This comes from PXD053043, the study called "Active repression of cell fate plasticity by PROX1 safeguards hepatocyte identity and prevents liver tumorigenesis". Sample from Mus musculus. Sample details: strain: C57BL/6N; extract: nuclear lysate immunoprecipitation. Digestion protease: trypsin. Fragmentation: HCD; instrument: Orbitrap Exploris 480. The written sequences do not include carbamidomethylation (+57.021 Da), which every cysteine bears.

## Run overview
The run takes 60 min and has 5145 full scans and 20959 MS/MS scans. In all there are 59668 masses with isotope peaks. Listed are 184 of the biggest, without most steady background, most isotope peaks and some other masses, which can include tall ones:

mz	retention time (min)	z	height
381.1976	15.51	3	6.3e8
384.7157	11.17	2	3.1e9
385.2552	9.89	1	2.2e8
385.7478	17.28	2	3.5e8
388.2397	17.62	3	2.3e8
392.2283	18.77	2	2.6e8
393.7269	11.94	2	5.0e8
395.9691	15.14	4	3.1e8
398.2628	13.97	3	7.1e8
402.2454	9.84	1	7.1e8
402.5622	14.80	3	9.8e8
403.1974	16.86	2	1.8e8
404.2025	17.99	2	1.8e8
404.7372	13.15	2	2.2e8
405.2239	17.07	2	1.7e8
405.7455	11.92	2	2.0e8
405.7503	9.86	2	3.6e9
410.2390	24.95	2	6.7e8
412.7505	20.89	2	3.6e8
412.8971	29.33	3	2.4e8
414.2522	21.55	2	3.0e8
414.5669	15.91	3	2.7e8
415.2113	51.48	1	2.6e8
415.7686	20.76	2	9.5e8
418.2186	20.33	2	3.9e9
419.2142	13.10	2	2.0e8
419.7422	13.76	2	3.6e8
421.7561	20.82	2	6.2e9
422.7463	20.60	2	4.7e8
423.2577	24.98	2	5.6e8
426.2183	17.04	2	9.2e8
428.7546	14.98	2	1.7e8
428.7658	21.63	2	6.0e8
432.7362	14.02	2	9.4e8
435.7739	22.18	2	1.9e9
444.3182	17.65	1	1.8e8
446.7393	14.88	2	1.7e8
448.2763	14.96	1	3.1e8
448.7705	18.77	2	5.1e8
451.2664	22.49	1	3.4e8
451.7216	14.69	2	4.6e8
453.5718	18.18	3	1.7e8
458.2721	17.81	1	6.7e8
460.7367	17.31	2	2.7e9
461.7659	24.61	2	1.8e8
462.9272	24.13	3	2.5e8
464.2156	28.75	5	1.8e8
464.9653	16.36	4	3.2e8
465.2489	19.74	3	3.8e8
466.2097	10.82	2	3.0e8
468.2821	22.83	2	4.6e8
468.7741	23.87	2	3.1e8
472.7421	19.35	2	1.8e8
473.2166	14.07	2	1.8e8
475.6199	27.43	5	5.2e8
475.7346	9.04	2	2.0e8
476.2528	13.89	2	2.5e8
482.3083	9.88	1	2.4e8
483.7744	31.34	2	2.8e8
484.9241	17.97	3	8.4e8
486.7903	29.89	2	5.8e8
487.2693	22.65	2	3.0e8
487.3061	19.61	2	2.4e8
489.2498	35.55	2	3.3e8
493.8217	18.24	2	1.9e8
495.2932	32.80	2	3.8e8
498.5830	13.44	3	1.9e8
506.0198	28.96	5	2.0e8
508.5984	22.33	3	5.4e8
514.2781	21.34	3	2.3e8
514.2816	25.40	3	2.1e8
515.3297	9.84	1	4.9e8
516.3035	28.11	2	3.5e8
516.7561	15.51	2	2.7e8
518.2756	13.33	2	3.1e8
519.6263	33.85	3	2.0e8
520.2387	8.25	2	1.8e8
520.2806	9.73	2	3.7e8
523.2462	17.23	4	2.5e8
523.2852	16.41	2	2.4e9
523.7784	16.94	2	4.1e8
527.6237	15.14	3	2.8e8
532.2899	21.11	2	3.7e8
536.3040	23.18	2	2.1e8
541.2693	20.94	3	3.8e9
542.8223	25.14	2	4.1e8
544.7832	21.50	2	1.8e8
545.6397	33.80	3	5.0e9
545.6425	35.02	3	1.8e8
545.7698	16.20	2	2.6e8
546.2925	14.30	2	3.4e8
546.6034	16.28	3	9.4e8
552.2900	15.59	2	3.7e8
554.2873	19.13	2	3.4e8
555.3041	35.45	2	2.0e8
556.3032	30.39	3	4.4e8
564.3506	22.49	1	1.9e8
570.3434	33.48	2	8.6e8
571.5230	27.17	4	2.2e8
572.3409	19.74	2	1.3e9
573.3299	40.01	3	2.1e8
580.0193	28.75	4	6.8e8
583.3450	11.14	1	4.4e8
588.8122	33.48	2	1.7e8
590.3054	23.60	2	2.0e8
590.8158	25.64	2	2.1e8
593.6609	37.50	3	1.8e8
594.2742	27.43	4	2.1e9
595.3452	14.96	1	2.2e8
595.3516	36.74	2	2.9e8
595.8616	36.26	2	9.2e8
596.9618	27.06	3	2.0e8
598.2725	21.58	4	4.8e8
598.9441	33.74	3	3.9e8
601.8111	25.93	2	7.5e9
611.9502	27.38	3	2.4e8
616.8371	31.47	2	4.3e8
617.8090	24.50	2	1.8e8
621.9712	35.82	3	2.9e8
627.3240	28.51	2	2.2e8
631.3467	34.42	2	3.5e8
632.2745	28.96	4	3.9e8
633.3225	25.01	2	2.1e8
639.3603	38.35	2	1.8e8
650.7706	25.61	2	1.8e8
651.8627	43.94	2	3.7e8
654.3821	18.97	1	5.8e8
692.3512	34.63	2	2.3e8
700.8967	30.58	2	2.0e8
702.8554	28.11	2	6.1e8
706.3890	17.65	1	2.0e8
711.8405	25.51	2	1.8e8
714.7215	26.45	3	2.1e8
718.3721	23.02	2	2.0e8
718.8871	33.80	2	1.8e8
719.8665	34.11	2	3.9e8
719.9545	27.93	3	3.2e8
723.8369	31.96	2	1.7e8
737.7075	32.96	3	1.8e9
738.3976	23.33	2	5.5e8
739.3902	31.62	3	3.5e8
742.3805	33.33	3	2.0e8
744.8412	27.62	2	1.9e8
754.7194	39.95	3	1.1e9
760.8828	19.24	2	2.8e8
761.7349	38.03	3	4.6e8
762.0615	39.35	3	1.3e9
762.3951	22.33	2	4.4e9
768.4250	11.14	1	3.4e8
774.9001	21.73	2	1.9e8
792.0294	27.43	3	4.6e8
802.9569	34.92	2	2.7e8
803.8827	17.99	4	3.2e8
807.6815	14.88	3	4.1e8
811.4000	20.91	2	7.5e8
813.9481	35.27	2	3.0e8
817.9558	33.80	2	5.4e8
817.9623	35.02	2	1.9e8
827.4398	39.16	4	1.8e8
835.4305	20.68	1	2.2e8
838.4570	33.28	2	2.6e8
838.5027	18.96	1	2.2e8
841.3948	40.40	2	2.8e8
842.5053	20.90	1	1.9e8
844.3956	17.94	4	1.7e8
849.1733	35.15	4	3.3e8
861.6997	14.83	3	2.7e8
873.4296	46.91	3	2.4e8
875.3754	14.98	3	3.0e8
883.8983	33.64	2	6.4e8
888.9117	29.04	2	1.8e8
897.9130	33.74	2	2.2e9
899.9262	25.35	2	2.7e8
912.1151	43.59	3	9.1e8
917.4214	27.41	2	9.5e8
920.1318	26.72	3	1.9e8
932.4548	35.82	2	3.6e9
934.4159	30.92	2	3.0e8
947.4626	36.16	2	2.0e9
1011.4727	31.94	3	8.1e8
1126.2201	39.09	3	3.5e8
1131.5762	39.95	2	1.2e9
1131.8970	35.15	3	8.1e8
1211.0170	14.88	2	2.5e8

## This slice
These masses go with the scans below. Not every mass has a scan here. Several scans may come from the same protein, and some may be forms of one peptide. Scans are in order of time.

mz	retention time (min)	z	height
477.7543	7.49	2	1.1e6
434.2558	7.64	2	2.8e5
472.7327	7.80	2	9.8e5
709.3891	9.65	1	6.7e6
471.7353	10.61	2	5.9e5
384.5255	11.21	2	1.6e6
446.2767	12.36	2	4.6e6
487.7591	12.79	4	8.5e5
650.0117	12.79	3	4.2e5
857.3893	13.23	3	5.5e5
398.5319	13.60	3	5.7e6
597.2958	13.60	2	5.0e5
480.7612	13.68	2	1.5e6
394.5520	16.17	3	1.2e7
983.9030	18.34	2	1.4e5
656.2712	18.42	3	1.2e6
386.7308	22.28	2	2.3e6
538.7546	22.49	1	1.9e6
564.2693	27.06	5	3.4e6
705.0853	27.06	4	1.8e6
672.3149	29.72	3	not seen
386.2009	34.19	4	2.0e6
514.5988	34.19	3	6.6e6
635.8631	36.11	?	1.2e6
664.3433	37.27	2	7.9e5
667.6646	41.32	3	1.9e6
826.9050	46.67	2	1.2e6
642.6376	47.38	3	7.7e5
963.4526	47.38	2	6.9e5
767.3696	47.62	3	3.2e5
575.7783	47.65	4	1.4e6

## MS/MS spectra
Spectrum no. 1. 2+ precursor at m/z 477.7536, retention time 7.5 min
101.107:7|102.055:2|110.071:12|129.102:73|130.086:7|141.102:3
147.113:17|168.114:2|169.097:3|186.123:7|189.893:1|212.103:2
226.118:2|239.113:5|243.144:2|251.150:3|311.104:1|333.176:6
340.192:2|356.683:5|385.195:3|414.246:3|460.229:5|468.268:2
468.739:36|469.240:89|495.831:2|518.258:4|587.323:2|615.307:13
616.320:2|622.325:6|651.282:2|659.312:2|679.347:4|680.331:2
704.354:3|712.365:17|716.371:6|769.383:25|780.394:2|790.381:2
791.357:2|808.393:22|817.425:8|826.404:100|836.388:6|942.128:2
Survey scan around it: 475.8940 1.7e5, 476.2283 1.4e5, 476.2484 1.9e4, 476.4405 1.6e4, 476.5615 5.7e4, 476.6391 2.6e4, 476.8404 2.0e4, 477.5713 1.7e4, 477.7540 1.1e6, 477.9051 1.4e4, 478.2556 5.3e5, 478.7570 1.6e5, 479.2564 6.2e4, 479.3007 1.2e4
Fragment assignments: y1 = 147.113 | y3 = 333.176 | y5 = 518.258 | y6 = 615.307 | y7 = 712.365 | y7++ = 356.683 | y8 = 769.383 | y8++ = 385.195 | y9 = 826.404 | b2 = 186.123 | b3 = 243.144 | b7 = 622.325 | b8 = 679.347 | b9 = 808.393 | y1-H2O = 129.102 | y1-NH3 = 130.086 | b2-H2O = 168.114 | b2-NH3 = 169.097 | b3-NH3 = 226.118 | b9-H2O = 790.381 | b9-NH3 = 791.357 | a1 = 101.107 | a9 = 780.394 | parent-NH3++ = 469.240 | internal GGP = 212.103 | E immonium = 102.055
Hits:
1) KGGPPGQGEK - very high, 99%
Protein: Ribosome biogenesis regulatory protein homolog (Rrs1, Q9CYH6)

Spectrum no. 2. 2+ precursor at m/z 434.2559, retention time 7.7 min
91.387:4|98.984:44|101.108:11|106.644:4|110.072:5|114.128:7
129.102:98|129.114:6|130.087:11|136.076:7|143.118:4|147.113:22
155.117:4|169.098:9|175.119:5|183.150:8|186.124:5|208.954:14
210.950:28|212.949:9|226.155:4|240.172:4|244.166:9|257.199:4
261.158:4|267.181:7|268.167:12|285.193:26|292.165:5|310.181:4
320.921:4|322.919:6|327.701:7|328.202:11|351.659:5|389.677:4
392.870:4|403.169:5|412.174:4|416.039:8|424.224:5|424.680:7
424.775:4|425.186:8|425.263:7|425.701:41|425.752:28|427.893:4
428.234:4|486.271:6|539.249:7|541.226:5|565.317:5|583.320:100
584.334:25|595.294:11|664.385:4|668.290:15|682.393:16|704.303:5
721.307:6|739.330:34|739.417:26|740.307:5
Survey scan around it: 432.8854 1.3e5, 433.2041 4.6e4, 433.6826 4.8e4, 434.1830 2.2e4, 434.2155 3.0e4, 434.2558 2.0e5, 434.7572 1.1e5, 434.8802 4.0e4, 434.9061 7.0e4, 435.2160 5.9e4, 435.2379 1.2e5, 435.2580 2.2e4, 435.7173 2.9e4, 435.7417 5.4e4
Fragment assignments: y1 = 147.113 | y3 = 261.158 | y5 = 486.271 | y6 = 583.320 | y6++ = 292.165 | y7 = 682.393 | y8 = 739.417 | b2 = 186.124 | b3 = 285.193 | b7 = 664.385 | y1-H2O = 129.102 | y1-NH3 = 130.087 | b2-NH3 = 169.098 | b3-H2O = 267.181 | b3-NH3 = 268.167 | a1 = 101.108 | a3 = 257.199 | parent-NH3++ = 425.752
Hits:
1) KGVPPQGGK - very high, 99%
Protein: Ribosome biogenesis regulatory protein homolog (Rrs1, Q9CYH6)

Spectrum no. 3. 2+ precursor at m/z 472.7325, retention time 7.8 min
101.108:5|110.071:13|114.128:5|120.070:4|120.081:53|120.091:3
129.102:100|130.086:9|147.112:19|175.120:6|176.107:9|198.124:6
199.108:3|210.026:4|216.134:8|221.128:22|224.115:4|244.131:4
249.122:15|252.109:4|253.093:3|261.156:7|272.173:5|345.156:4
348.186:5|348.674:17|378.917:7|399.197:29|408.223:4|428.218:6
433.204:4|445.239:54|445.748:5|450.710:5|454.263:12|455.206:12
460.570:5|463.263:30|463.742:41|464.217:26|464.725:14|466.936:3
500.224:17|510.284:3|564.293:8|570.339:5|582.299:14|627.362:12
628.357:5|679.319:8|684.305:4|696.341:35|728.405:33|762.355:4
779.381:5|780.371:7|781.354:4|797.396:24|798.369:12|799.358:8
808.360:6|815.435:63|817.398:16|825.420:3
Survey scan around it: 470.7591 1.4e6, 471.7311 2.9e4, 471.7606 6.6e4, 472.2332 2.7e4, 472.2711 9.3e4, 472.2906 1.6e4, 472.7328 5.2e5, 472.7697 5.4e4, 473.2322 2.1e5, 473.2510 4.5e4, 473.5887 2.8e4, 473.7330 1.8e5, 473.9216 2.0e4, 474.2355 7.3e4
Fragment assignments: y1 = 147.112 | y2 = 261.156 | y3 = 348.186 | y4 = 445.239 | y5 = 582.299 | y6 = 696.341 | y6++ = 348.674 | y7 = 797.396 | y7++ = 399.197 | b2 = 249.122 | b4 = 500.224 | b6 = 684.305 | y1-H2O = 129.102 | y1-NH3 = 130.086 | y2-NH3 = 244.131 | y4-NH3 = 428.218 | y5-H2O = 564.293 | y6-NH3 = 679.319 | y7-H2O = 779.381 | b3-H2O = 345.156 | a2 = 221.128 | parent-NH3++ = 464.217 | internal NH-CO = 224.115 | internal NH = 252.109 | K immonium = 101.108 | H immonium = 110.071 | F immonium = 120.081
Hits:
1) FTNHPSNK - very high, 99%
Protein: Methyl-CpG-binding domain protein 2 (Mbd2, Q9Z2E1)

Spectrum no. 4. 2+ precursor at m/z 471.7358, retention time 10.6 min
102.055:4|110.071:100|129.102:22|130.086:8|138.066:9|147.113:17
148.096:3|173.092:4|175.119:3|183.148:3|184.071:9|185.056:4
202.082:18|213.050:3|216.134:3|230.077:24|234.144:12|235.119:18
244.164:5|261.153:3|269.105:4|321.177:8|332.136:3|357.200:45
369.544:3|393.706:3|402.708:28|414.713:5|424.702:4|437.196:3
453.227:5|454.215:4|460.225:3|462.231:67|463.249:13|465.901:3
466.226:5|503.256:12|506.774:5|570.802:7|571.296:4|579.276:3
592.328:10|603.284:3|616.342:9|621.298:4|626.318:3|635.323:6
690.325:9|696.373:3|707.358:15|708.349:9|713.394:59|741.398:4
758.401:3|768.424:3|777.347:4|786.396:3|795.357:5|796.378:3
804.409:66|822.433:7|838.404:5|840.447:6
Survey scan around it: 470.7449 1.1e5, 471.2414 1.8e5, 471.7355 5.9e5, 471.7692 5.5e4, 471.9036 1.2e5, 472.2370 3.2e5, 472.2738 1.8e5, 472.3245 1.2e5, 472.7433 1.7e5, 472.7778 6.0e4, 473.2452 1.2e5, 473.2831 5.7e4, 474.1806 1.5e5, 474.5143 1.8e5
Fragment assignments: y1 = 147.113 | y2 = 261.153 | y4 = 503.256 | y5 = 616.342 | y6 = 713.394 | y6++ = 357.200 | y7++ = 414.713 | b2 = 230.077 | y1-H2O = 129.102 | y1-NH3 = 130.086 | y6-NH3 = 696.373 | b2-NH3 = 213.050 | a2 = 202.082
Hits:
1) NDPLNQNK - very high, 99%
Protein: Methyl-CpG-binding domain protein 2 (Mbd2, Q9Z2E1)

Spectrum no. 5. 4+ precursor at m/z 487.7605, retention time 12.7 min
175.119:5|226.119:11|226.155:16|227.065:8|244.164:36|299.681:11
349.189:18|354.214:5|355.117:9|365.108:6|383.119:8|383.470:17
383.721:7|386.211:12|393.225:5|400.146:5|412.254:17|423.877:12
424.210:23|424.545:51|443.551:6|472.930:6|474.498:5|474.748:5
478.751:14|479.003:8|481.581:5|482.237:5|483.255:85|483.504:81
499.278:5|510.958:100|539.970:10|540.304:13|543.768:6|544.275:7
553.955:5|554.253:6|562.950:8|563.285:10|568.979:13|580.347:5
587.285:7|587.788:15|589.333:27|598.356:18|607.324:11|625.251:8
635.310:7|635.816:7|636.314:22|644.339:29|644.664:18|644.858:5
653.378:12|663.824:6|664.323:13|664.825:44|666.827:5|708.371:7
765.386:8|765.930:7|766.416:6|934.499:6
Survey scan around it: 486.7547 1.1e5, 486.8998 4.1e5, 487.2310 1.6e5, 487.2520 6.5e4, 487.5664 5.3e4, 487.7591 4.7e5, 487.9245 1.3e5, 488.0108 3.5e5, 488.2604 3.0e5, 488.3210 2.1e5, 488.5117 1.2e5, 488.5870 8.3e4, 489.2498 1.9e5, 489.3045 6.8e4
Fragment assignments: y2 = 244.164 | y6 = 598.356 | y6++ = 299.681 | y8++ = 412.254 | y11++ = 589.333 | y11+++ = 393.225 | y12++ = 653.378 | y14++ = 765.930 | y14+++ = 510.958 | y15+++ = 539.970 | y16+++ = 568.979 | y17+++ = 607.324 | y2-H2O = 226.155 | y6-H2O = 580.347 | y12-NH3++ = 644.858 | b2-NH3 = 227.065 | b4-H2O = 400.146 | b6-H2O = 625.251 | b10-H2O++ = 554.253 | b12-H2O++ = 666.827 | parent-H2O++++ = 483.255 | parent-NH3++++ = 483.504 | internal PQ = 226.119 | internal PQK = 354.214 | y15+++ isotope = 540.304
Hits:
1) QDSSPQKPQEPKPTGVPK - very high, 99%
Protein: Nicotinamide/nicotinic acid mononucleotide adenylyltransferase 1 (Nmnat1, Q9EPA7)

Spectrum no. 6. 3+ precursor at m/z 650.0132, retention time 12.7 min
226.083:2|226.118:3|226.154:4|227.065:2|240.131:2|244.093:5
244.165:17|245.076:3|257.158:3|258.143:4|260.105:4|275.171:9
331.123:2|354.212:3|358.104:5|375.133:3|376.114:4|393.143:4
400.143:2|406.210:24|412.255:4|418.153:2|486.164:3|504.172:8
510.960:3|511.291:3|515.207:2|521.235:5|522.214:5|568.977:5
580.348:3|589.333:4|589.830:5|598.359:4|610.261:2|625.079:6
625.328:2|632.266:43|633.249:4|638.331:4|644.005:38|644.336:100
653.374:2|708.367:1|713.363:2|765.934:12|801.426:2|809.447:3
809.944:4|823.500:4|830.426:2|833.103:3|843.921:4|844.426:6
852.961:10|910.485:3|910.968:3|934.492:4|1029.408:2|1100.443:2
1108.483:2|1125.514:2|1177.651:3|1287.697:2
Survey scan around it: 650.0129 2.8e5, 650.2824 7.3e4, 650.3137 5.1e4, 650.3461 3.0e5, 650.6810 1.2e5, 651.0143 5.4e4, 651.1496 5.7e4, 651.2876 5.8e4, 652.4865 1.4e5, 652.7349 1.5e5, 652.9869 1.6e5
Same neutral mass as scan 5, in a different charge state and at about the same time. The peaks in common include that scan's y2, y6, y8++, y11++, y12++, y14++ and y16+++.
Fragment assignments: y2 = 244.165 | y6 = 598.359 | y8 = 823.500 | y8++ = 412.255 | y11 = 1177.651 | y11++ = 589.333 | y12++ = 653.374 | y14++ = 765.934 | y15++ = 809.447 | y16++ = 852.961 | y16+++ = 568.977 | y17++ = 910.485 | b2 = 244.093 | b3 = 331.123 | b4 = 418.153 | b5 = 515.207 | b10 = 1125.514 | y2-H2O = 226.154 | y6-H2O = 580.348 | b2-H2O = 226.083 | b2-NH3 = 227.065 | b4-H2O = 400.143 | b10-NH3 = 1108.483 | b16-H2O++ = 843.921 | b16-NH3++ = 844.426 | parent-H2O+++ = 644.005 | parent-NH3+++ = 644.336 | internal PQ = 226.118 | internal TGV-H2O = 240.131 | internal QK = 257.158 | internal TGV = 258.143 | internal PQK = 354.212 | internal PQKPQE = 708.367 | y11++ isotope = 589.830 | y15++ isotope = 809.944
Hits:
1) QDSSPQKPQEPKPTGVPK - very high, 99%
Protein: Nicotinamide/nicotinic acid mononucleotide adenylyltransferase 1 (Nmnat1, Q9EPA7)

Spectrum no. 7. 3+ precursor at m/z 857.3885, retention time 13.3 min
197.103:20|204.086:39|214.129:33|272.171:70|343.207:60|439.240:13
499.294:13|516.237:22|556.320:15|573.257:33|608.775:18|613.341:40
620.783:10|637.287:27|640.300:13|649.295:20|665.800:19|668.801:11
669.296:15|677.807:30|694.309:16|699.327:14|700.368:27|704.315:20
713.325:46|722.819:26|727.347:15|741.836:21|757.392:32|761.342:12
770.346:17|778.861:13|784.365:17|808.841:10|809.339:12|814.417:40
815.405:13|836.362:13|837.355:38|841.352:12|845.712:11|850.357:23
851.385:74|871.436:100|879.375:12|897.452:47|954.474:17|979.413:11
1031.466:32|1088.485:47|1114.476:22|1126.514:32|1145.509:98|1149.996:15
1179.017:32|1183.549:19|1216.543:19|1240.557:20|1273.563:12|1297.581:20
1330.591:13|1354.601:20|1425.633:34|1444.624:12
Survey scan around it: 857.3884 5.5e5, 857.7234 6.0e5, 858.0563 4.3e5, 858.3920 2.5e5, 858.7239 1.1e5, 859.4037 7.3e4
Fragment assignments: y2 = 272.171 | y3 = 343.207 | y5 = 499.294 | y6 = 556.320 | y7 = 613.341 | y8 = 700.368 | y9 = 757.392 | y10 = 814.417 | y11 = 871.436 | y12 = 1031.466 | y12++ = 516.237 | y13 = 1088.485 | y14 = 1145.509 | y14++ = 573.257 | y15 = 1216.543 | y15++ = 608.775 | y16 = 1273.563 | y16++ = 637.287 | y17 = 1330.591 | y17++ = 665.800 | y18++ = 694.309 | y19 = 1444.624 | y19++ = 722.819 | y21++ = 808.841 | y22++ = 837.355 | y30++ = 1179.017 | b2 = 214.129 | b4 = 439.240 | b8 = 727.347 | b9 = 784.365 | b10 = 897.452 | b11 = 954.474 | b13 = 1126.514 | b14 = 1183.549 | b15 = 1240.557 | b15++ = 620.783 | b16 = 1297.581 | b16++ = 649.295 | b17 = 1354.601 | b17++ = 677.807 | b18 = 1425.633 | b18++ = 713.325 | b19++ = 741.836 | b20++ = 770.346 | b21++ = 850.357 | b25++ = 979.413 | b29++ = 1114.476 | b30++ = 1149.996 | b2-NH3 = 197.103 | b17-H2O++ = 668.801 | b17-NH3++ = 669.296 | b18-H2O++ = 704.315 | b20-H2O++ = 761.342 | b21-H2O++ = 841.352 | parent-H2O+++ = 851.385 | y21++ isotope = 809.339
Hits:
1) GRPQSGGSGLGGDGGGGAGGCGGGSGGGVAPR - very high, 99%
Protein: Methyl-CpG-binding domain protein 2 (Mbd2, Q9Z2E1)

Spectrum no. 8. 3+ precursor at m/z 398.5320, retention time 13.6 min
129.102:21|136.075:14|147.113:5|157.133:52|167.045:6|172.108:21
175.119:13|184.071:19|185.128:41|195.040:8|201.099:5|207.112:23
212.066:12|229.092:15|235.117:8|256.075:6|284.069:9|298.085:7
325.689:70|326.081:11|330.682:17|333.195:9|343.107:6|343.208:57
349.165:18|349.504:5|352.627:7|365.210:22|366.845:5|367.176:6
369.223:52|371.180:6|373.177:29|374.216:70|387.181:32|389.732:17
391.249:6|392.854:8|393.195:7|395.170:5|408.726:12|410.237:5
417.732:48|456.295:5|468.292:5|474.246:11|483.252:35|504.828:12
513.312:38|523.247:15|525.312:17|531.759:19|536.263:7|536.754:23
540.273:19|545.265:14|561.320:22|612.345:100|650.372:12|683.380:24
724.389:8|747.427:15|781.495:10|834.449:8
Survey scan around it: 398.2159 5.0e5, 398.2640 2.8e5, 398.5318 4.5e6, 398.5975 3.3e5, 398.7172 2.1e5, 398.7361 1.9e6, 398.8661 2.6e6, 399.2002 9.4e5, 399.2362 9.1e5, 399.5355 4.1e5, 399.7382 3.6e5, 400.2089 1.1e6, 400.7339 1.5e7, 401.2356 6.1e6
Fragment assignments: y1 = 175.119 | y3 = 343.208 | y3++ = 172.108 | y4 = 456.295 | y5 = 513.312 | y6 = 650.372 | y6++ = 325.689 | y7 = 747.427 | y7++ = 374.216 | y8 = 834.449 | y8++ = 417.732 | y9++ = 483.252 | y10++ = 540.273 | b2 = 229.092 | y8-H2O++ = 408.726 | y9-H2O++ = 474.246 | y10-NH3++ = 531.759 | b2-NH3 = 212.066 | b3-NH3 = 343.107 | a2 = 201.099 | parent-NH3+++ = 392.854 | internal PH = 235.117
Hits:
1) NNMSPHGIPAR - very high, 99%
Protein: Metastasis-associated protein MTA1 (Mta1, Q8K4B0)

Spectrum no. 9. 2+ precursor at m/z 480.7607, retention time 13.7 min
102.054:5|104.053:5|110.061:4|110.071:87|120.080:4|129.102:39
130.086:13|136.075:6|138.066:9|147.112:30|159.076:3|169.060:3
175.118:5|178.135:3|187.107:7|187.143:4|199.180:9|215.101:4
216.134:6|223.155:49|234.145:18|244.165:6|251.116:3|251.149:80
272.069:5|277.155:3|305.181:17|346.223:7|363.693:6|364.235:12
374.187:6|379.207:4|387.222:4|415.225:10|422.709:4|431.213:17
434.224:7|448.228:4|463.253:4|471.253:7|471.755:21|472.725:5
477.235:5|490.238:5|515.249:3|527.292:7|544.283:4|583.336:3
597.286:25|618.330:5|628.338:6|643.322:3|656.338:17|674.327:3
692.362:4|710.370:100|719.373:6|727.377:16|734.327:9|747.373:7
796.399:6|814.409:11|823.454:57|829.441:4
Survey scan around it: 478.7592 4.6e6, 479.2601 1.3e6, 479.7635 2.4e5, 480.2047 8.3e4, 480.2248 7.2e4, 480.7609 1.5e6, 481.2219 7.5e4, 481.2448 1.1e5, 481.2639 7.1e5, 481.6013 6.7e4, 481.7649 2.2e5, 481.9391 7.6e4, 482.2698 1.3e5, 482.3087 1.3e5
Fragment assignments: y1 = 147.112 | y2 = 234.145 | y4 = 434.224 | y5 = 597.286 | y6 = 710.370 | y7 = 823.454 | b2 = 251.149 | b3 = 364.235 | b4 = 527.292 | b6 = 727.377 | b7 = 814.409 | y1-H2O = 129.102 | y1-NH3 = 130.086 | y2-H2O = 216.134 | y6-H2O = 692.362 | b3-H2O = 346.223 | b7-H2O = 796.399 | a2 = 223.155 | parent-H2O++ = 471.755 | internal LY = 277.155 | internal LYAE = 477.235 | E immonium = 102.054 | H immonium = 110.071 | Y immonium = 136.075
Hits:
1) HLLYAESK - low, 40%
2) HLYLAESK - very low, 25%
3) HLYLEASK - very low, 5%
The peaks leave doubt about the order of one residue pair.

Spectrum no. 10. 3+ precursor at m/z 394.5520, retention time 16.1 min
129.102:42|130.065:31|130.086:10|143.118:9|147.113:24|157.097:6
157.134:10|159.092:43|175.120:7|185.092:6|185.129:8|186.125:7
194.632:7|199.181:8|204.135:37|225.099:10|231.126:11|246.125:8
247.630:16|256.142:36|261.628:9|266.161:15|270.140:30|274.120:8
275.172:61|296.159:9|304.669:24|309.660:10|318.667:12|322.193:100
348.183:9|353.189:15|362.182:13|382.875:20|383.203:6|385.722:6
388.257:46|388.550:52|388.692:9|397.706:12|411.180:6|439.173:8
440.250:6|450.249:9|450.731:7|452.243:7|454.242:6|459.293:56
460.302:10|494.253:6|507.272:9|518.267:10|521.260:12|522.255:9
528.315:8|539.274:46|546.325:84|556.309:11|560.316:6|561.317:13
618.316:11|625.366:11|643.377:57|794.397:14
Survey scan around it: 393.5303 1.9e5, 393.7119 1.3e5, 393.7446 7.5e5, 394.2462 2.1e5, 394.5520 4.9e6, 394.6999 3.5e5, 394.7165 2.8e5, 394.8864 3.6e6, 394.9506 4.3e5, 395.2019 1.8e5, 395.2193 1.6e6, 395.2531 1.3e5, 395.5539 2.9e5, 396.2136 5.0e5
Fragment assignments: y1 = 147.113 | y2 = 204.135 | y3 = 275.172 | y4 = 388.257 | y4++ = 194.632 | y5 = 459.293 | y6 = 546.325 | y7 = 643.377 | y7++ = 322.193 | b2 = 266.161 | b4 = 539.274 | b4++ = 270.140 | b5++ = 318.667 | b6++ = 362.182 | b7 = 794.397 | b7++ = 397.706 | b8++ = 454.242 | b10++ = 518.267 | y1-H2O = 129.102 | y1-NH3 = 130.086 | y2-H2O = 186.125 | y6-H2O = 528.315 | y7-H2O = 625.366 | b4-H2O = 521.260 | b4-NH3++ = 261.628 | b5-H2O = 618.316 | b5-H2O++ = 309.660 | b7-H2O++ = 388.692 | parent-H2O+++ = 388.550 | internal PS-CO = 157.097 | internal AL-CO = 157.134 | internal PS = 185.092 | internal AL = 185.129 | internal HS = 225.099 | internal SW-CO = 246.125 | internal SW = 274.120 | internal HSW = 411.180 | internal PSALA = 440.250 | W immonium = 159.092
Hits:
1) KHSWPSALAGK - very high, 99%
Protein: Ribosome biogenesis regulatory protein homolog (Rrs1, Q9CYH6)

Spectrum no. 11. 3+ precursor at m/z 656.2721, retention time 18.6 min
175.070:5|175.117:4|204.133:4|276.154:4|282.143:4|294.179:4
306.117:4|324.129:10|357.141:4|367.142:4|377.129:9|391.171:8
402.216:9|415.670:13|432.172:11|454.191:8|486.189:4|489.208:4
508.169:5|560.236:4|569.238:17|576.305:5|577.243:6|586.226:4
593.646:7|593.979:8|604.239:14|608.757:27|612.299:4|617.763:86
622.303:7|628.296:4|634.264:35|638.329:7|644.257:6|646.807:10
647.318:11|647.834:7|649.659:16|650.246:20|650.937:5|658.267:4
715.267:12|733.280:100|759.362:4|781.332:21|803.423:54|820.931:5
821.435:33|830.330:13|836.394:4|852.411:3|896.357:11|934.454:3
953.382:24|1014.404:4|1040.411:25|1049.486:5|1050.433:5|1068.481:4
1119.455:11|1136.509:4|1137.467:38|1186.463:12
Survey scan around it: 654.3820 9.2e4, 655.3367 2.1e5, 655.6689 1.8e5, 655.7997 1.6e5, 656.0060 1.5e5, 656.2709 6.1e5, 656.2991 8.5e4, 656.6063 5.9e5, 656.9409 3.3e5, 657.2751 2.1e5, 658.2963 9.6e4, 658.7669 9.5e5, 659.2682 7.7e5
Fragment assignments: y2 = 276.154 | y5 = 577.243 | y6 = 634.264 | y7 = 781.332 | y7++ = 391.171 | y8 = 896.357 | y9 = 953.382 | y10 = 1040.411 | y11 = 1137.467 | y11++ = 569.238 | y12++ = 617.763 | b4 = 489.208 | b5 = 604.239 | b6 = 733.280 | b6++ = 367.142 | b7 = 830.330 | b7++ = 415.670 | b9 = 1014.404 | b11 = 1186.463 | y11-H2O = 1119.455 | y11-H2O++ = 560.236 | y12-H2O++ = 608.757 | b5-H2O = 586.226 | b6-H2O = 715.267 | b12-H2O++ = 658.267 | internal PPS = 282.143 | internal PSGD = 357.141 | internal PPSGD = 454.191
Hits:
1) KNDMDEPPSGDFGGDEEK - very high, 99%
Protein: Chromodomain-helicase-DNA-binding protein 4 (Chd4, Q6PDQ2)

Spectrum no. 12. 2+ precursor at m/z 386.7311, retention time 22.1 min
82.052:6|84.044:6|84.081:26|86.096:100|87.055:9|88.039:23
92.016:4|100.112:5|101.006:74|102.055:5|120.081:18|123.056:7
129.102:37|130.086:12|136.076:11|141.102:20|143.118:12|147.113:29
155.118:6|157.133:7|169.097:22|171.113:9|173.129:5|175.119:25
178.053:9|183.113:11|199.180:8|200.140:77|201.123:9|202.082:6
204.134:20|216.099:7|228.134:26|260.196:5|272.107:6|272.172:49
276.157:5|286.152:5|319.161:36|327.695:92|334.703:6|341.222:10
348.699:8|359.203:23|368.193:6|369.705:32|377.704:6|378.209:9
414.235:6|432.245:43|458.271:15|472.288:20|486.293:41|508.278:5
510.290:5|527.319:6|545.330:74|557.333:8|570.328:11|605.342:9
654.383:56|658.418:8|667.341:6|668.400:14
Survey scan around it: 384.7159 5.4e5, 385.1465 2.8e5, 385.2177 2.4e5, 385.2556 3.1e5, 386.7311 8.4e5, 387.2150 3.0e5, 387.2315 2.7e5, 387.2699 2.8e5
Fragment assignments: y1 = 147.113 | y2 = 204.134 | y3 = 319.161 | y4 = 432.245 | y5 = 545.330 | y6 = 658.418 | b2 = 228.134 | b3 = 341.222 | y1-H2O = 129.102 | y1-NH3 = 130.086 | y4-H2O = 414.235 | a1 = 87.055 | a2 = 200.140 | K-NH3 immonium = 84.081 | L/I immonium = 86.096
Hits:
1) NLLLN(deam)GK - very high, 99%
Protein: Metastasis-associated protein MTA1 (Mta1, Q8K4B0)

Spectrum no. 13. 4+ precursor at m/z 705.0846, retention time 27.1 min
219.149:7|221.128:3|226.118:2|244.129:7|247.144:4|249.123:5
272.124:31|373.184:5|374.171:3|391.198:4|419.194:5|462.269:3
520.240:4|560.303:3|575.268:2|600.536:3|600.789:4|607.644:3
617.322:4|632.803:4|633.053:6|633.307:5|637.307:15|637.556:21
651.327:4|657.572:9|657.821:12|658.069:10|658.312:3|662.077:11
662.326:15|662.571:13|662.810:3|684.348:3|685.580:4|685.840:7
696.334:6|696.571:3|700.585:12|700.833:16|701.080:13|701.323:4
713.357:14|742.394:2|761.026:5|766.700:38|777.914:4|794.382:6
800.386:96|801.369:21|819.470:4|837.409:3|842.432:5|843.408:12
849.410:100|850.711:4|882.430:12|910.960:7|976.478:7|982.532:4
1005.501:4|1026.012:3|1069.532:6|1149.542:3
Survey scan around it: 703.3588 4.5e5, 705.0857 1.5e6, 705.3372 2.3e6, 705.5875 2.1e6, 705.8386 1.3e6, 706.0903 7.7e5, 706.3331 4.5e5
Fragment assignments: y4 = 462.269 | y7 = 819.470 | y8 = 982.532 | y9++ = 560.303 | y10++ = 617.322 | y12++ = 742.394 | y13++ = 777.914 | y14++ = 842.432 | y15++ = 910.960 | y15+++ = 607.644 | y16++ = 976.478 | y16+++ = 651.327 | y17++ = 1026.012 | y17+++ = 684.348 | y18++ = 1069.532 | y18+++ = 713.357 | y19++ = 1149.542 | y19+++ = 766.700 | y20+++ = 800.386 | y21+++ = 849.410 | y21++++ = 637.307 | y22+++ = 882.430 | y22++++ = 662.077 | b3 = 272.124 | b4 = 419.194 | b5 = 520.240 | a3 = 244.129 | a4 = 391.198 | parent-H2O++++ = 700.585 | parent-NH3++++ = 700.833 | internal VF-CO = 219.149 | internal FT-CO = 221.128 | internal VF = 247.144 | internal FT = 249.123 | y21++++ isotope = 637.556 | y22++++ isotope = 662.326 | y22++++ 2nd isotope = 662.571 | parent-NH3++++ isotope = 701.080
Hits:
1) GDVFTCSVMHEALHNHYTQKSISR - very high, 99%

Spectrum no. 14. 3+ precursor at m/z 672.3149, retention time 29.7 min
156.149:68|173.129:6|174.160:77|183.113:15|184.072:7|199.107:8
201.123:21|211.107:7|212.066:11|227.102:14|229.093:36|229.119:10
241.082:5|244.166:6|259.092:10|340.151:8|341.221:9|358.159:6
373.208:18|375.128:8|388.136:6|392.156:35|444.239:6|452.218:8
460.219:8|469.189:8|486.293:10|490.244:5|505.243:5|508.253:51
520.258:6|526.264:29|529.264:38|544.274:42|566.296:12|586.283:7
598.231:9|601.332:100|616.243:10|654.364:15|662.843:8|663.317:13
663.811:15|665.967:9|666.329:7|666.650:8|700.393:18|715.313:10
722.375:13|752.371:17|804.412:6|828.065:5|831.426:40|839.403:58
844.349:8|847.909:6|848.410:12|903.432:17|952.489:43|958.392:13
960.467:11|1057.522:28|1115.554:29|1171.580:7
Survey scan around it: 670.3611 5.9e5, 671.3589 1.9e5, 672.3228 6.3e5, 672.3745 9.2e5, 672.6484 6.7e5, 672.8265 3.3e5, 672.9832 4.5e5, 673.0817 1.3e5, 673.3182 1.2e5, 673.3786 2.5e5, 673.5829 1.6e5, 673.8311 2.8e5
Fragment assignments: y3 = 373.208 | y4 = 486.293 | y6 = 700.393 | y7 = 831.426 | y8 = 960.467 | y9 = 1057.522 | y9++ = 529.264 | y10 = 1171.580 | y10++ = 586.283 | b2 = 229.119 | b3 = 358.159 | b5 = 616.243 | b6 = 715.313 | b7 = 844.349 | b8 = 958.392 | y9-H2O++ = 520.258 | b2-H2O = 211.107 | b3-H2O = 340.151 | b4-H2O = 469.189 | b5-H2O = 598.231 | a2 = 201.123 | internal EEE = 388.136
Hits:
1) EVEEEVENPEMVDLPEK - very high, 99%
Protein: Metastasis-associated protein MTA1 (Mta1, Q8K4B0)

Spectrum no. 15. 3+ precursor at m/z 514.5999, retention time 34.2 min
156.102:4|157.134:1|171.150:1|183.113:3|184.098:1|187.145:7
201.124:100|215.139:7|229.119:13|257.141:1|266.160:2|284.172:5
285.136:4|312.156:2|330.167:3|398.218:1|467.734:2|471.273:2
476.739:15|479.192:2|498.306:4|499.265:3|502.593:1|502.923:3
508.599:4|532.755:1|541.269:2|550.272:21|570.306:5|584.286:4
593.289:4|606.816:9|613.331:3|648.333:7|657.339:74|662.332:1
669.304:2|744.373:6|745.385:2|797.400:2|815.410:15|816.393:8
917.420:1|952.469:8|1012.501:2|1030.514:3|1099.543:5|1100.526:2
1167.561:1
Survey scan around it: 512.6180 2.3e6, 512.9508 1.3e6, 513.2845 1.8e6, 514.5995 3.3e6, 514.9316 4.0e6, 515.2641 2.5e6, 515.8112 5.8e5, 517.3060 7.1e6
Fragment assignments: y2 = 284.172 | y4 = 498.306 | y5 = 613.331 | y6 = 744.373 | y7 = 815.410 | y8 = 952.469 | y8++ = 476.739 | y9 = 1099.543 | y9++ = 550.272 | y10++ = 606.816 | y11++ = 657.339 | b2 = 229.119 | b3 = 330.167 | y2-H2O = 266.160 | y7-H2O = 797.400 | y8-H2O++ = 467.734 | y9-H2O++ = 541.269 | y11-H2O++ = 648.333 | b3-H2O = 312.156 | a2 = 201.124 | parent-H2O+++ = 508.599 | internal IT-CO = 187.145 | internal IT = 215.139 | internal FH-CO = 257.141 | internal FH = 285.136 | internal LFH = 398.218 | internal TLFH = 499.265
Hits:
1) DITLFHAMDTLHK - very high, 99%
Protein: Metastasis-associated protein MTA1 (Mta1, Q8K4B0)

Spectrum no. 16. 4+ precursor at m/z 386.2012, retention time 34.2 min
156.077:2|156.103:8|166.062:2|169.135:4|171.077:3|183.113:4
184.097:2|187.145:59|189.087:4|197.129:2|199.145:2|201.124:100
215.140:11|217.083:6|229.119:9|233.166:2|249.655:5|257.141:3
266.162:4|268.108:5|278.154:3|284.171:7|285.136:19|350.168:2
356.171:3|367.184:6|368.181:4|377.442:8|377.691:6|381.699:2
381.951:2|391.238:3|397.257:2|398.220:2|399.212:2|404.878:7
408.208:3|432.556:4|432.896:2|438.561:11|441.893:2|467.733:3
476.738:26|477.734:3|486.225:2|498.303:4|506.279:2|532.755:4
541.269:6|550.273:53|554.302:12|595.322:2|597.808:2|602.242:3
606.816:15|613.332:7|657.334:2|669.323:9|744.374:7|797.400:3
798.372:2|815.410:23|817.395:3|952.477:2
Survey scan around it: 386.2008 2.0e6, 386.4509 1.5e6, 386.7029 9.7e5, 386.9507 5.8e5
Same neutral mass as scan 15, in a different charge state and at about the same time. Recurring here: that scan's y5, y6, y7, y8, y8++, y9++, y10++ and y11++.
Fragment assignments: y2 = 284.171 | y3 = 397.257 | y4 = 498.303 | y4++ = 249.655 | y5 = 613.332 | y6 = 744.374 | y7 = 815.410 | y7++ = 408.208 | y8 = 952.477 | y8++ = 476.738 | y9++ = 550.273 | y9+++ = 367.184 | y10++ = 606.816 | y10+++ = 404.878 | y11++ = 657.334 | y11+++ = 438.561 | b2 = 229.119 | y2-H2O = 266.162 | y5-H2O = 595.322 | y7-H2O = 797.400 | y8-H2O++ = 467.733 | y9-H2O++ = 541.269 | y10-H2O++ = 597.808 | a2 = 201.124 | parent-H2O++++ = 381.699 | internal IT-CO = 187.145 | internal DT-CO = 189.087 | internal IT-H2O = 197.129 | internal IT = 215.140 | internal DT = 217.083 | internal FH-CO = 257.141 | internal FH = 285.136 | internal FHA = 356.171 | internal LFH = 398.220 | parent-H2O++++ isotope = 381.951
Hits:
1) DITLFHAMDTLHK - very high, 99%
Protein: Metastasis-associated protein MTA1 (Mta1, Q8K4B0)

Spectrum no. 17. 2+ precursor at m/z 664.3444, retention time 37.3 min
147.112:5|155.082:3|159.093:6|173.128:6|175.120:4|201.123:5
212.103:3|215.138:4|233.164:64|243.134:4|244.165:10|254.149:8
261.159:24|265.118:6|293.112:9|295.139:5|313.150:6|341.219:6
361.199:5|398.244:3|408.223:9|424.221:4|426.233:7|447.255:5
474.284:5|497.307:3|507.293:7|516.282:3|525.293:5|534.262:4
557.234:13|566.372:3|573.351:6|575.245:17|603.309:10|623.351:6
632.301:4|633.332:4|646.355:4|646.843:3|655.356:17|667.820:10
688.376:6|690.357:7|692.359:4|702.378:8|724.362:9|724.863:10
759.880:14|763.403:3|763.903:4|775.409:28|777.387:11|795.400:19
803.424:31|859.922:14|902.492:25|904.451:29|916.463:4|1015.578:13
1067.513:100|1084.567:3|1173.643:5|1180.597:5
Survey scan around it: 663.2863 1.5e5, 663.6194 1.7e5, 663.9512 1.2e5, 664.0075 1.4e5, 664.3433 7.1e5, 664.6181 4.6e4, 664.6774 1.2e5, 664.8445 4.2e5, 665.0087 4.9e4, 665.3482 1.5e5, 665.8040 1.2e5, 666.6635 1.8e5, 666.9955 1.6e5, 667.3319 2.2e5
Fragment assignments: y1 = 175.120 | y2 = 361.199 | y3 = 474.284 | y4 = 573.351 | y5 = 688.376 | y6 = 775.409 | y7 = 904.451 | y8 = 1067.513 | y8++ = 534.262 | y9 = 1180.597 | b2 = 261.159 | b3 = 424.221 | a2 = 233.164 | internal YE-CO = 265.118 | internal YE = 293.112 | W immonium = 159.093
Hits:
1) FIYESDVLWR - high, 90%
Protein: Nicotinamide/nicotinic acid mononucleotide adenylyltransferase 1 (Nmnat1, Q9EPA7)

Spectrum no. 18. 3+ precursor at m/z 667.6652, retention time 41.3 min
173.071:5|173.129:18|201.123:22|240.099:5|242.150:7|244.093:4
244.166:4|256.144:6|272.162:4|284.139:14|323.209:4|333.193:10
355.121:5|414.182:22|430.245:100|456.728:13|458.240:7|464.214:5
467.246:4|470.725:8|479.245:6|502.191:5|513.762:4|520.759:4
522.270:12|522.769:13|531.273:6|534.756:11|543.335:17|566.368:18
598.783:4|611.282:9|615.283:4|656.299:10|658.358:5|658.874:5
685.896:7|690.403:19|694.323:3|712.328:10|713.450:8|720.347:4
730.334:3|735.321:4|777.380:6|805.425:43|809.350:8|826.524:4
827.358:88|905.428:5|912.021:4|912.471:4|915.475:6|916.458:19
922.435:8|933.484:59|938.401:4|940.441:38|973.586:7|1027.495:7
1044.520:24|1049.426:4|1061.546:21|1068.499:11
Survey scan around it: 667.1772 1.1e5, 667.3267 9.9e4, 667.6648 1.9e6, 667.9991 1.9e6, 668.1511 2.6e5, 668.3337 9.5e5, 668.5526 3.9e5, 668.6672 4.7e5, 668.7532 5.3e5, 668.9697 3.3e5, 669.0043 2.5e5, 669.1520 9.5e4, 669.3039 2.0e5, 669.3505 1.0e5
Fragment assignments: y2 = 333.193 | y3 = 430.245 | y4 = 543.335 | y5 = 690.403 | y6 = 805.425 | y7 = 933.484 | y7++ = 467.246 | y8 = 1061.546 | y8++ = 531.273 | b4 = 464.214 | b5 = 611.282 | b6 = 712.328 | b7 = 827.358 | b7++ = 414.182 | b8 = 940.441 | b8++ = 470.725 | b9 = 1068.499 | b9++ = 534.756 | b10++ = 598.783 | b11++ = 656.299 | y7-H2O = 915.475 | y7-NH3 = 916.458 | y7-H2O++ = 458.240 | y8-NH3 = 1044.520 | y8-H2O++ = 522.270 | b6-H2O = 694.323 | b7-H2O = 809.350 | b8-H2O = 922.435 | internal IQ = 242.150 | internal QD = 244.093 | internal PW-CO = 256.144 | internal PW = 284.139 | y8-H2O++ isotope = 522.769
Hits:
1) YGKDFTDIQQDFLPWK - very high, 99%
Protein: Metastasis-associated protein MTA1 (Mta1, Q8K4B0)

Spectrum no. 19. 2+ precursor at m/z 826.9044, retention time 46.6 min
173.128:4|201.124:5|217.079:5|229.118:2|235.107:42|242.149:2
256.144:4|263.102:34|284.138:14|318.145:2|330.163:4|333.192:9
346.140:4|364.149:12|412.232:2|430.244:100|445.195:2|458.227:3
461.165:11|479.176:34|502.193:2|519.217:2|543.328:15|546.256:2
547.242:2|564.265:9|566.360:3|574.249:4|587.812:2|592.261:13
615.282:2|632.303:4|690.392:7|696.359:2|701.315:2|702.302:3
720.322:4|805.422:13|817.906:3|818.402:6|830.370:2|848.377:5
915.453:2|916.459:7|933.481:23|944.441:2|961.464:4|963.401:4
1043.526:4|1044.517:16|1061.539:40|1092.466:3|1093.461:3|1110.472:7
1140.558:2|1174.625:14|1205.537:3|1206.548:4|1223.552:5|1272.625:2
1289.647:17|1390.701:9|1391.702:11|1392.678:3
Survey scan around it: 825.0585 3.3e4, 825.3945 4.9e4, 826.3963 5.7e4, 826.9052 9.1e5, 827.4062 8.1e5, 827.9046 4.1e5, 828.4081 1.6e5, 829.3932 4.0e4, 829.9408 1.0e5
Relative to scan 18, this peptide measures about 348.18 Da lighter. Recurring here: that scan's y2, y3, y4, y5, y6, y7 and y8. Shifted by that mass: scan 18's b5 to 263.102 (b2 here), b6 to 364.149 (b3 here), b7 to 479.176 (b4 here), b8 to 592.261 (b5 here), b9 to 720.322 (b6 here).
Fragment assignments: y2 = 333.192 | y3 = 430.244 | y4 = 543.328 | y5 = 690.392 | y6 = 805.422 | y7 = 933.481 | y8 = 1061.539 | y9 = 1174.625 | y9++ = 587.812 | y10 = 1289.647 | y11 = 1390.701 | b2 = 263.102 | b3 = 364.149 | b4 = 479.176 | b5 = 592.261 | b6 = 720.322 | b7 = 848.377 | b8 = 963.401 | b9 = 1110.472 | b10 = 1223.552 | y3-H2O = 412.232 | y7-NH3 = 916.459 | y8-H2O = 1043.526 | y8-NH3 = 1044.517 | y10-NH3 = 1272.625 | b3-H2O = 346.140 | b4-H2O = 461.165 | b5-H2O = 574.249 | b6-H2O = 702.302 | b7-H2O = 830.370 | b9-H2O = 1092.466 | b10-H2O = 1205.537 | a2 = 235.107 | a5 = 564.265 | internal DI-CO = 201.124 | internal TD = 217.079 | internal DI = 229.118 | internal IQ = 242.149 | internal PW-CO = 256.144 | internal PW = 284.138 | internal TDI = 330.163 | internal TDIQ = 458.227 | internal QQDF = 519.217 | b9-H2O isotope = 1093.461 | b10-H2O isotope = 1206.548 | y11 isotope = 1391.702
Hits:
1) DFTDIQQDFLPWK - very high, 99%
Protein: Metastasis-associated protein MTA1 (Mta1, Q8K4B0)

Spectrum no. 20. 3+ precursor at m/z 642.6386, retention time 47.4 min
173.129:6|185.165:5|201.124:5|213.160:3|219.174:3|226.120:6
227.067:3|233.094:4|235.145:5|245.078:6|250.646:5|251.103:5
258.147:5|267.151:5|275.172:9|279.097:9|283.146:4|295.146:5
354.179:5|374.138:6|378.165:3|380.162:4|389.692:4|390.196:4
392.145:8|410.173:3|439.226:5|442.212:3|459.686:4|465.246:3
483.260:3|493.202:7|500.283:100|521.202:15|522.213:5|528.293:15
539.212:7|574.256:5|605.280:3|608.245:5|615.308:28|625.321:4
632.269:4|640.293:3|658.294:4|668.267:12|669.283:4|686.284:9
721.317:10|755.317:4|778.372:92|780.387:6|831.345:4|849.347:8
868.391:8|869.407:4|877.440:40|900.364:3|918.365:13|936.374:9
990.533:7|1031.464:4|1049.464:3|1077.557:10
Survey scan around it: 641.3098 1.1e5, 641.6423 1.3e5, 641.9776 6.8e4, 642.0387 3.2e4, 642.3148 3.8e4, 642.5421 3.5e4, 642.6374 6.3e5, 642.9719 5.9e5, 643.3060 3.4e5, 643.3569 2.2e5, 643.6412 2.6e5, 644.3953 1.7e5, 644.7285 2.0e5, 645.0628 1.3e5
Fragment assignments: y2 = 275.172 | y4 = 500.283 | y4++ = 250.646 | y5 = 615.308 | y6 = 778.372 | y6++ = 389.692 | y7 = 877.440 | y7++ = 439.226 | y8 = 990.533 | y9 = 1077.557 | b2 = 245.078 | b3 = 392.145 | b4 = 539.212 | b5 = 686.284 | b6 = 849.347 | b7 = 936.374 | b8 = 1049.464 | y2-NH3 = 258.147 | y4-NH3 = 483.260 | b2-H2O = 227.067 | b3-H2O = 374.138 | b4-H2O = 521.202 | b5-H2O = 668.267 | b6-H2O = 831.345 | b7-H2O = 918.365 | b8-H2O = 1031.464 | internal SL-CO = 173.129 | internal LV-CO = 185.165 | internal SL = 201.124 | internal LV = 213.160 | internal PQ = 226.120 | internal YS-H2O = 233.094 | internal YS = 251.103 | internal FF-CO = 267.151 | internal YD = 279.097 | internal FF = 295.146 | internal PQQ = 354.179 | internal VYD = 378.165 | internal DFF = 410.173 | internal FFF = 442.212 | internal FFFY = 605.280
Hits:
1) EDFFFYSLVYDPQQK - very high, 99%
Protein: Metastasis-associated protein MTA1 (Mta1, Q8K4B0)

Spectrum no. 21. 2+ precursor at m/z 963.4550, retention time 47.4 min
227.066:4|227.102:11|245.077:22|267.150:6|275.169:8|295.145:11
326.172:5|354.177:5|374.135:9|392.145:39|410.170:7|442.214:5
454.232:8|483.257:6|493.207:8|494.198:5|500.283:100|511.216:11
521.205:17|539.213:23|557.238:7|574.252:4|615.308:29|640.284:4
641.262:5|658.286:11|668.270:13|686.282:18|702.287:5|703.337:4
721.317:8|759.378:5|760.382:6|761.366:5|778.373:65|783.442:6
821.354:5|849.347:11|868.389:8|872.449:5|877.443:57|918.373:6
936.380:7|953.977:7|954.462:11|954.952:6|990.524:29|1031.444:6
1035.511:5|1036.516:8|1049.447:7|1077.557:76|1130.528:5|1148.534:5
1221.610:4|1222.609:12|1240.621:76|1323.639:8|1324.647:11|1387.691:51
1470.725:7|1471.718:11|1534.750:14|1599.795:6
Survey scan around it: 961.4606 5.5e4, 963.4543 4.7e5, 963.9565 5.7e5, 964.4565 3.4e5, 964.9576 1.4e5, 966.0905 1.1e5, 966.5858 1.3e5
The same neutral mass as scan 20, in a different charge state and at about the same time. Shared peaks include scan 20's b7, y2, y4, y5, y6, y7, y8 and y9.
Fragment assignments: y2 = 275.169 | y4 = 500.283 | y5 = 615.308 | y6 = 778.373 | y7 = 877.443 | y8 = 990.524 | y9 = 1077.557 | y10 = 1240.621 | y11 = 1387.691 | y12 = 1534.750 | b2 = 245.077 | b3 = 392.145 | b4 = 539.213 | b5 = 686.282 | b6 = 849.347 | b7 = 936.380 | b9 = 1148.534 | y4-NH3 = 483.257 | y10-H2O = 1222.609 | b2-H2O = 227.066 | b3-H2O = 374.135 | b4-H2O = 521.205 | b5-H2O = 668.270 | b7-H2O = 918.373 | b8-H2O = 1031.444 | b9-H2O = 1130.528 | a4 = 511.216 | a5 = 658.286 | a6 = 821.354 | internal FF-CO = 267.150 | internal FF = 295.145 | internal PQQ = 354.177 | internal DFF = 410.170 | internal FFF = 442.214 | internal DFFF = 557.238
Hits:
1) EDFFFYSLVYDPQQK - very high, 99%
Protein: Metastasis-associated protein MTA1 (Mta1, Q8K4B0)

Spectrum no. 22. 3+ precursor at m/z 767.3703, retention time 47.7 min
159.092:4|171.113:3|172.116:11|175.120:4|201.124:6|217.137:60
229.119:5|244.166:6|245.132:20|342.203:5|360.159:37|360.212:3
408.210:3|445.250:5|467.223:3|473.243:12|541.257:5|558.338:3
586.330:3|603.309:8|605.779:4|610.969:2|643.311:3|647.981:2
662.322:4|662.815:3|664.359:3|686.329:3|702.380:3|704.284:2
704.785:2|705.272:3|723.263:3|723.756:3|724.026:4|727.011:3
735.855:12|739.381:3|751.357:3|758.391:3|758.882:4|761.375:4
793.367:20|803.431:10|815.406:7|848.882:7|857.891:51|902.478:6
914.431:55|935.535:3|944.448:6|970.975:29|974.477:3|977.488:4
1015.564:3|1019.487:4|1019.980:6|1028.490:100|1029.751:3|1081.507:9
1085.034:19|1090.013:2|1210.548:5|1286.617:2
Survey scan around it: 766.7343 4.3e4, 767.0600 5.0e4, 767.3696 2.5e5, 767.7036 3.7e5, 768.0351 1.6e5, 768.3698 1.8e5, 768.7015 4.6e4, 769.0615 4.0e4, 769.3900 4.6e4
Fragment assignments: y1 = 175.120 | y3 = 467.223 | y5 = 758.391 | y6 = 815.406 | y6++ = 408.210 | y7 = 944.448 | y8 = 1081.507 | y8++ = 541.257 | y9 = 1210.548 | y9++ = 605.779 | y10++ = 662.322 | y11++ = 735.855 | y12++ = 793.367 | y13++ = 857.891 | y14++ = 914.431 | y15++ = 970.975 | y16++ = 1028.490 | y17++ = 1085.034 | b2 = 245.132 | b3 = 360.159 | b4 = 473.243 | b5 = 586.330 | y13-H2O++ = 848.882 | y16-H2O++ = 1019.487 | y16-NH3++ = 1019.980 | a2 = 217.137 | a4 = 445.250 | internal LD-CO = 201.124 | internal LD = 229.119 | internal LDL = 342.203
Hits:
1) MLDLLEDFLEHEGYKYER - very high, 99%
Protein: Chromodomain-helicase-DNA-binding protein 4 (Chd4, Q6PDQ2)

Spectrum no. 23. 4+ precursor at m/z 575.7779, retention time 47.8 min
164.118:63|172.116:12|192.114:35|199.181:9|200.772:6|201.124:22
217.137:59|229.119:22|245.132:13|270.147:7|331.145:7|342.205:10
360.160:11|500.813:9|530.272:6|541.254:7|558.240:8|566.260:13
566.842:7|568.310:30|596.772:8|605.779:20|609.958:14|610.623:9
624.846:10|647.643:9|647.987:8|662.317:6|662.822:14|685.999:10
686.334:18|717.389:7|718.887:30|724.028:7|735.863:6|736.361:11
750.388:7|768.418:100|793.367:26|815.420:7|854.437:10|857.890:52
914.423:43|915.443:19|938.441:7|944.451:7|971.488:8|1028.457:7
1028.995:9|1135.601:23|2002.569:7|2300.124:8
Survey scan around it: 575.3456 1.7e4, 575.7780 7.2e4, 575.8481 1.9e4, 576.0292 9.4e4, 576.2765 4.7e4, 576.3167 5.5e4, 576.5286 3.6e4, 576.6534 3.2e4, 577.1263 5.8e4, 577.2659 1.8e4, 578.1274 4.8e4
Same neutral mass as scan 22, at another charge and at about the same time. Recurring here: scan 22's y7, y8++, y9++, y10++, y11++, y12++, y13++ and y14++.
Fragment assignments: y6 = 815.420 | y7 = 944.451 | y8++ = 541.254 | y9++ = 605.779 | y10++ = 662.317 | y11++ = 735.863 | y12++ = 793.367 | y13++ = 857.890 | y14++ = 914.423 | y14+++ = 609.958 | y15+++ = 647.643 | y16+++ = 685.999 | b2 = 245.132 | b3 = 360.160 | y9-H2O++ = 596.772 | b5-H2O = 568.310 | a2 = 217.137 | internal LDL = 342.205 | y16+++ isotope = 686.334
Hits:
1) MLDLLEDFLEHEGYKYER - very high, 99%
Protein: Chromodomain-helicase-DNA-binding protein 4 (Chd4, Q6PDQ2)

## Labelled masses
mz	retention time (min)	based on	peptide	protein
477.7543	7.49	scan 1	KGGPPGQGEK	Rrs1
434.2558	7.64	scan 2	KGVPPQGGK	Rrs1
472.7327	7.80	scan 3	FTNHPSNK	Mbd2
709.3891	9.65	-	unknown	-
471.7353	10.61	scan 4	NDPLNQNK	Mbd2
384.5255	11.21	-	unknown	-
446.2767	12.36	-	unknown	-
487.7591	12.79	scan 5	QDSSPQKPQEPKPTGVPK	Nmnat1
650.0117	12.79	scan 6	QDSSPQKPQEPKPTGVPK	Nmnat1
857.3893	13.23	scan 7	GRPQSGGSGLGGDGGGGAGGCGGGSGGGVAPR	Mbd2
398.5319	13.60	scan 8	NNMSPHGIPAR	Mta1
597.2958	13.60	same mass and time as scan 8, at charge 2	NNMSPHGIPAR	Mta1
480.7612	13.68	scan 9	HLLYAESK (only a guess)	-
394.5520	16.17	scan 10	KHSWPSALAGK	Rrs1
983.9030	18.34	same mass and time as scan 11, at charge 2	KNDMDEPPSGDFGGDEEK	Chd4
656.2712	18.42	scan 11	KNDMDEPPSGDFGGDEEK	Chd4
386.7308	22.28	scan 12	NLLLN(deam)GK	Mta1
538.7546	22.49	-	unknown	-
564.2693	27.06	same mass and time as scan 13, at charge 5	GDVFTCSVMHEALHNHYTQKSISR	-
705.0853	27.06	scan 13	GDVFTCSVMHEALHNHYTQKSISR	-
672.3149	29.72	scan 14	EVEEEVENPEMVDLPEK	Mta1
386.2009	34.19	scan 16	DITLFHAMDTLHK	Mta1
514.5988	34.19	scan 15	DITLFHAMDTLHK	Mta1
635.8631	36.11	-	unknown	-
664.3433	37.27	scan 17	FIYESDVLWR	Nmnat1
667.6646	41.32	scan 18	YGKDFTDIQQDFLPWK	Mta1
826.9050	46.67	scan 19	DFTDIQQDFLPWK	Mta1
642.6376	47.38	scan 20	EDFFFYSLVYDPQQK	Mta1
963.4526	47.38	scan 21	EDFFFYSLVYDPQQK	Mta1
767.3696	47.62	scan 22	MLDLLEDFLEHEGYKYER	Chd4
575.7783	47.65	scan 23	MLDLLEDFLEHEGYKYER	Chd4

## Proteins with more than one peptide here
- Scans 1, 2 and 10: 3 peptides of Ribosome biogenesis regulatory protein homolog (Rrs1, Q9CYH6). These scans cover residues 324-333, 342-352 and 354-362 of its 365 residues.
- Scans 3, 4 and 7: 3 peptides of Methyl-CpG-binding domain protein 2 (Mbd2, Q9Z2E1). These scans cover residues 95-126, 230-237 and 262-269 of its 414 residues.
- Scans 5, 6 and 17: 2 peptides of Nicotinamide/nicotinic acid mononucleotide adenylyltransferase 1 (Nmnat1, Q9EPA7). These scans cover residues 134-151 and 197-206 of its 285 residues.
- Scans 8, 12, 14, 15, 16, 18, 19, 20 and 21: 7 peptides of Metastasis-associated protein MTA1 (Mta1, Q8K4B0). These scans cover residues 82-98, 144-158, 248-260, 303-318, 446-456 and 620-626 of its 715 residues.
- Scans 11, 22 and 23: 2 peptides of Chromodomain-helicase-DNA-binding protein 4 (Chd4, Q6PDQ2). These scans cover residues 570-587 and 1071-1088 of its 1915 residues.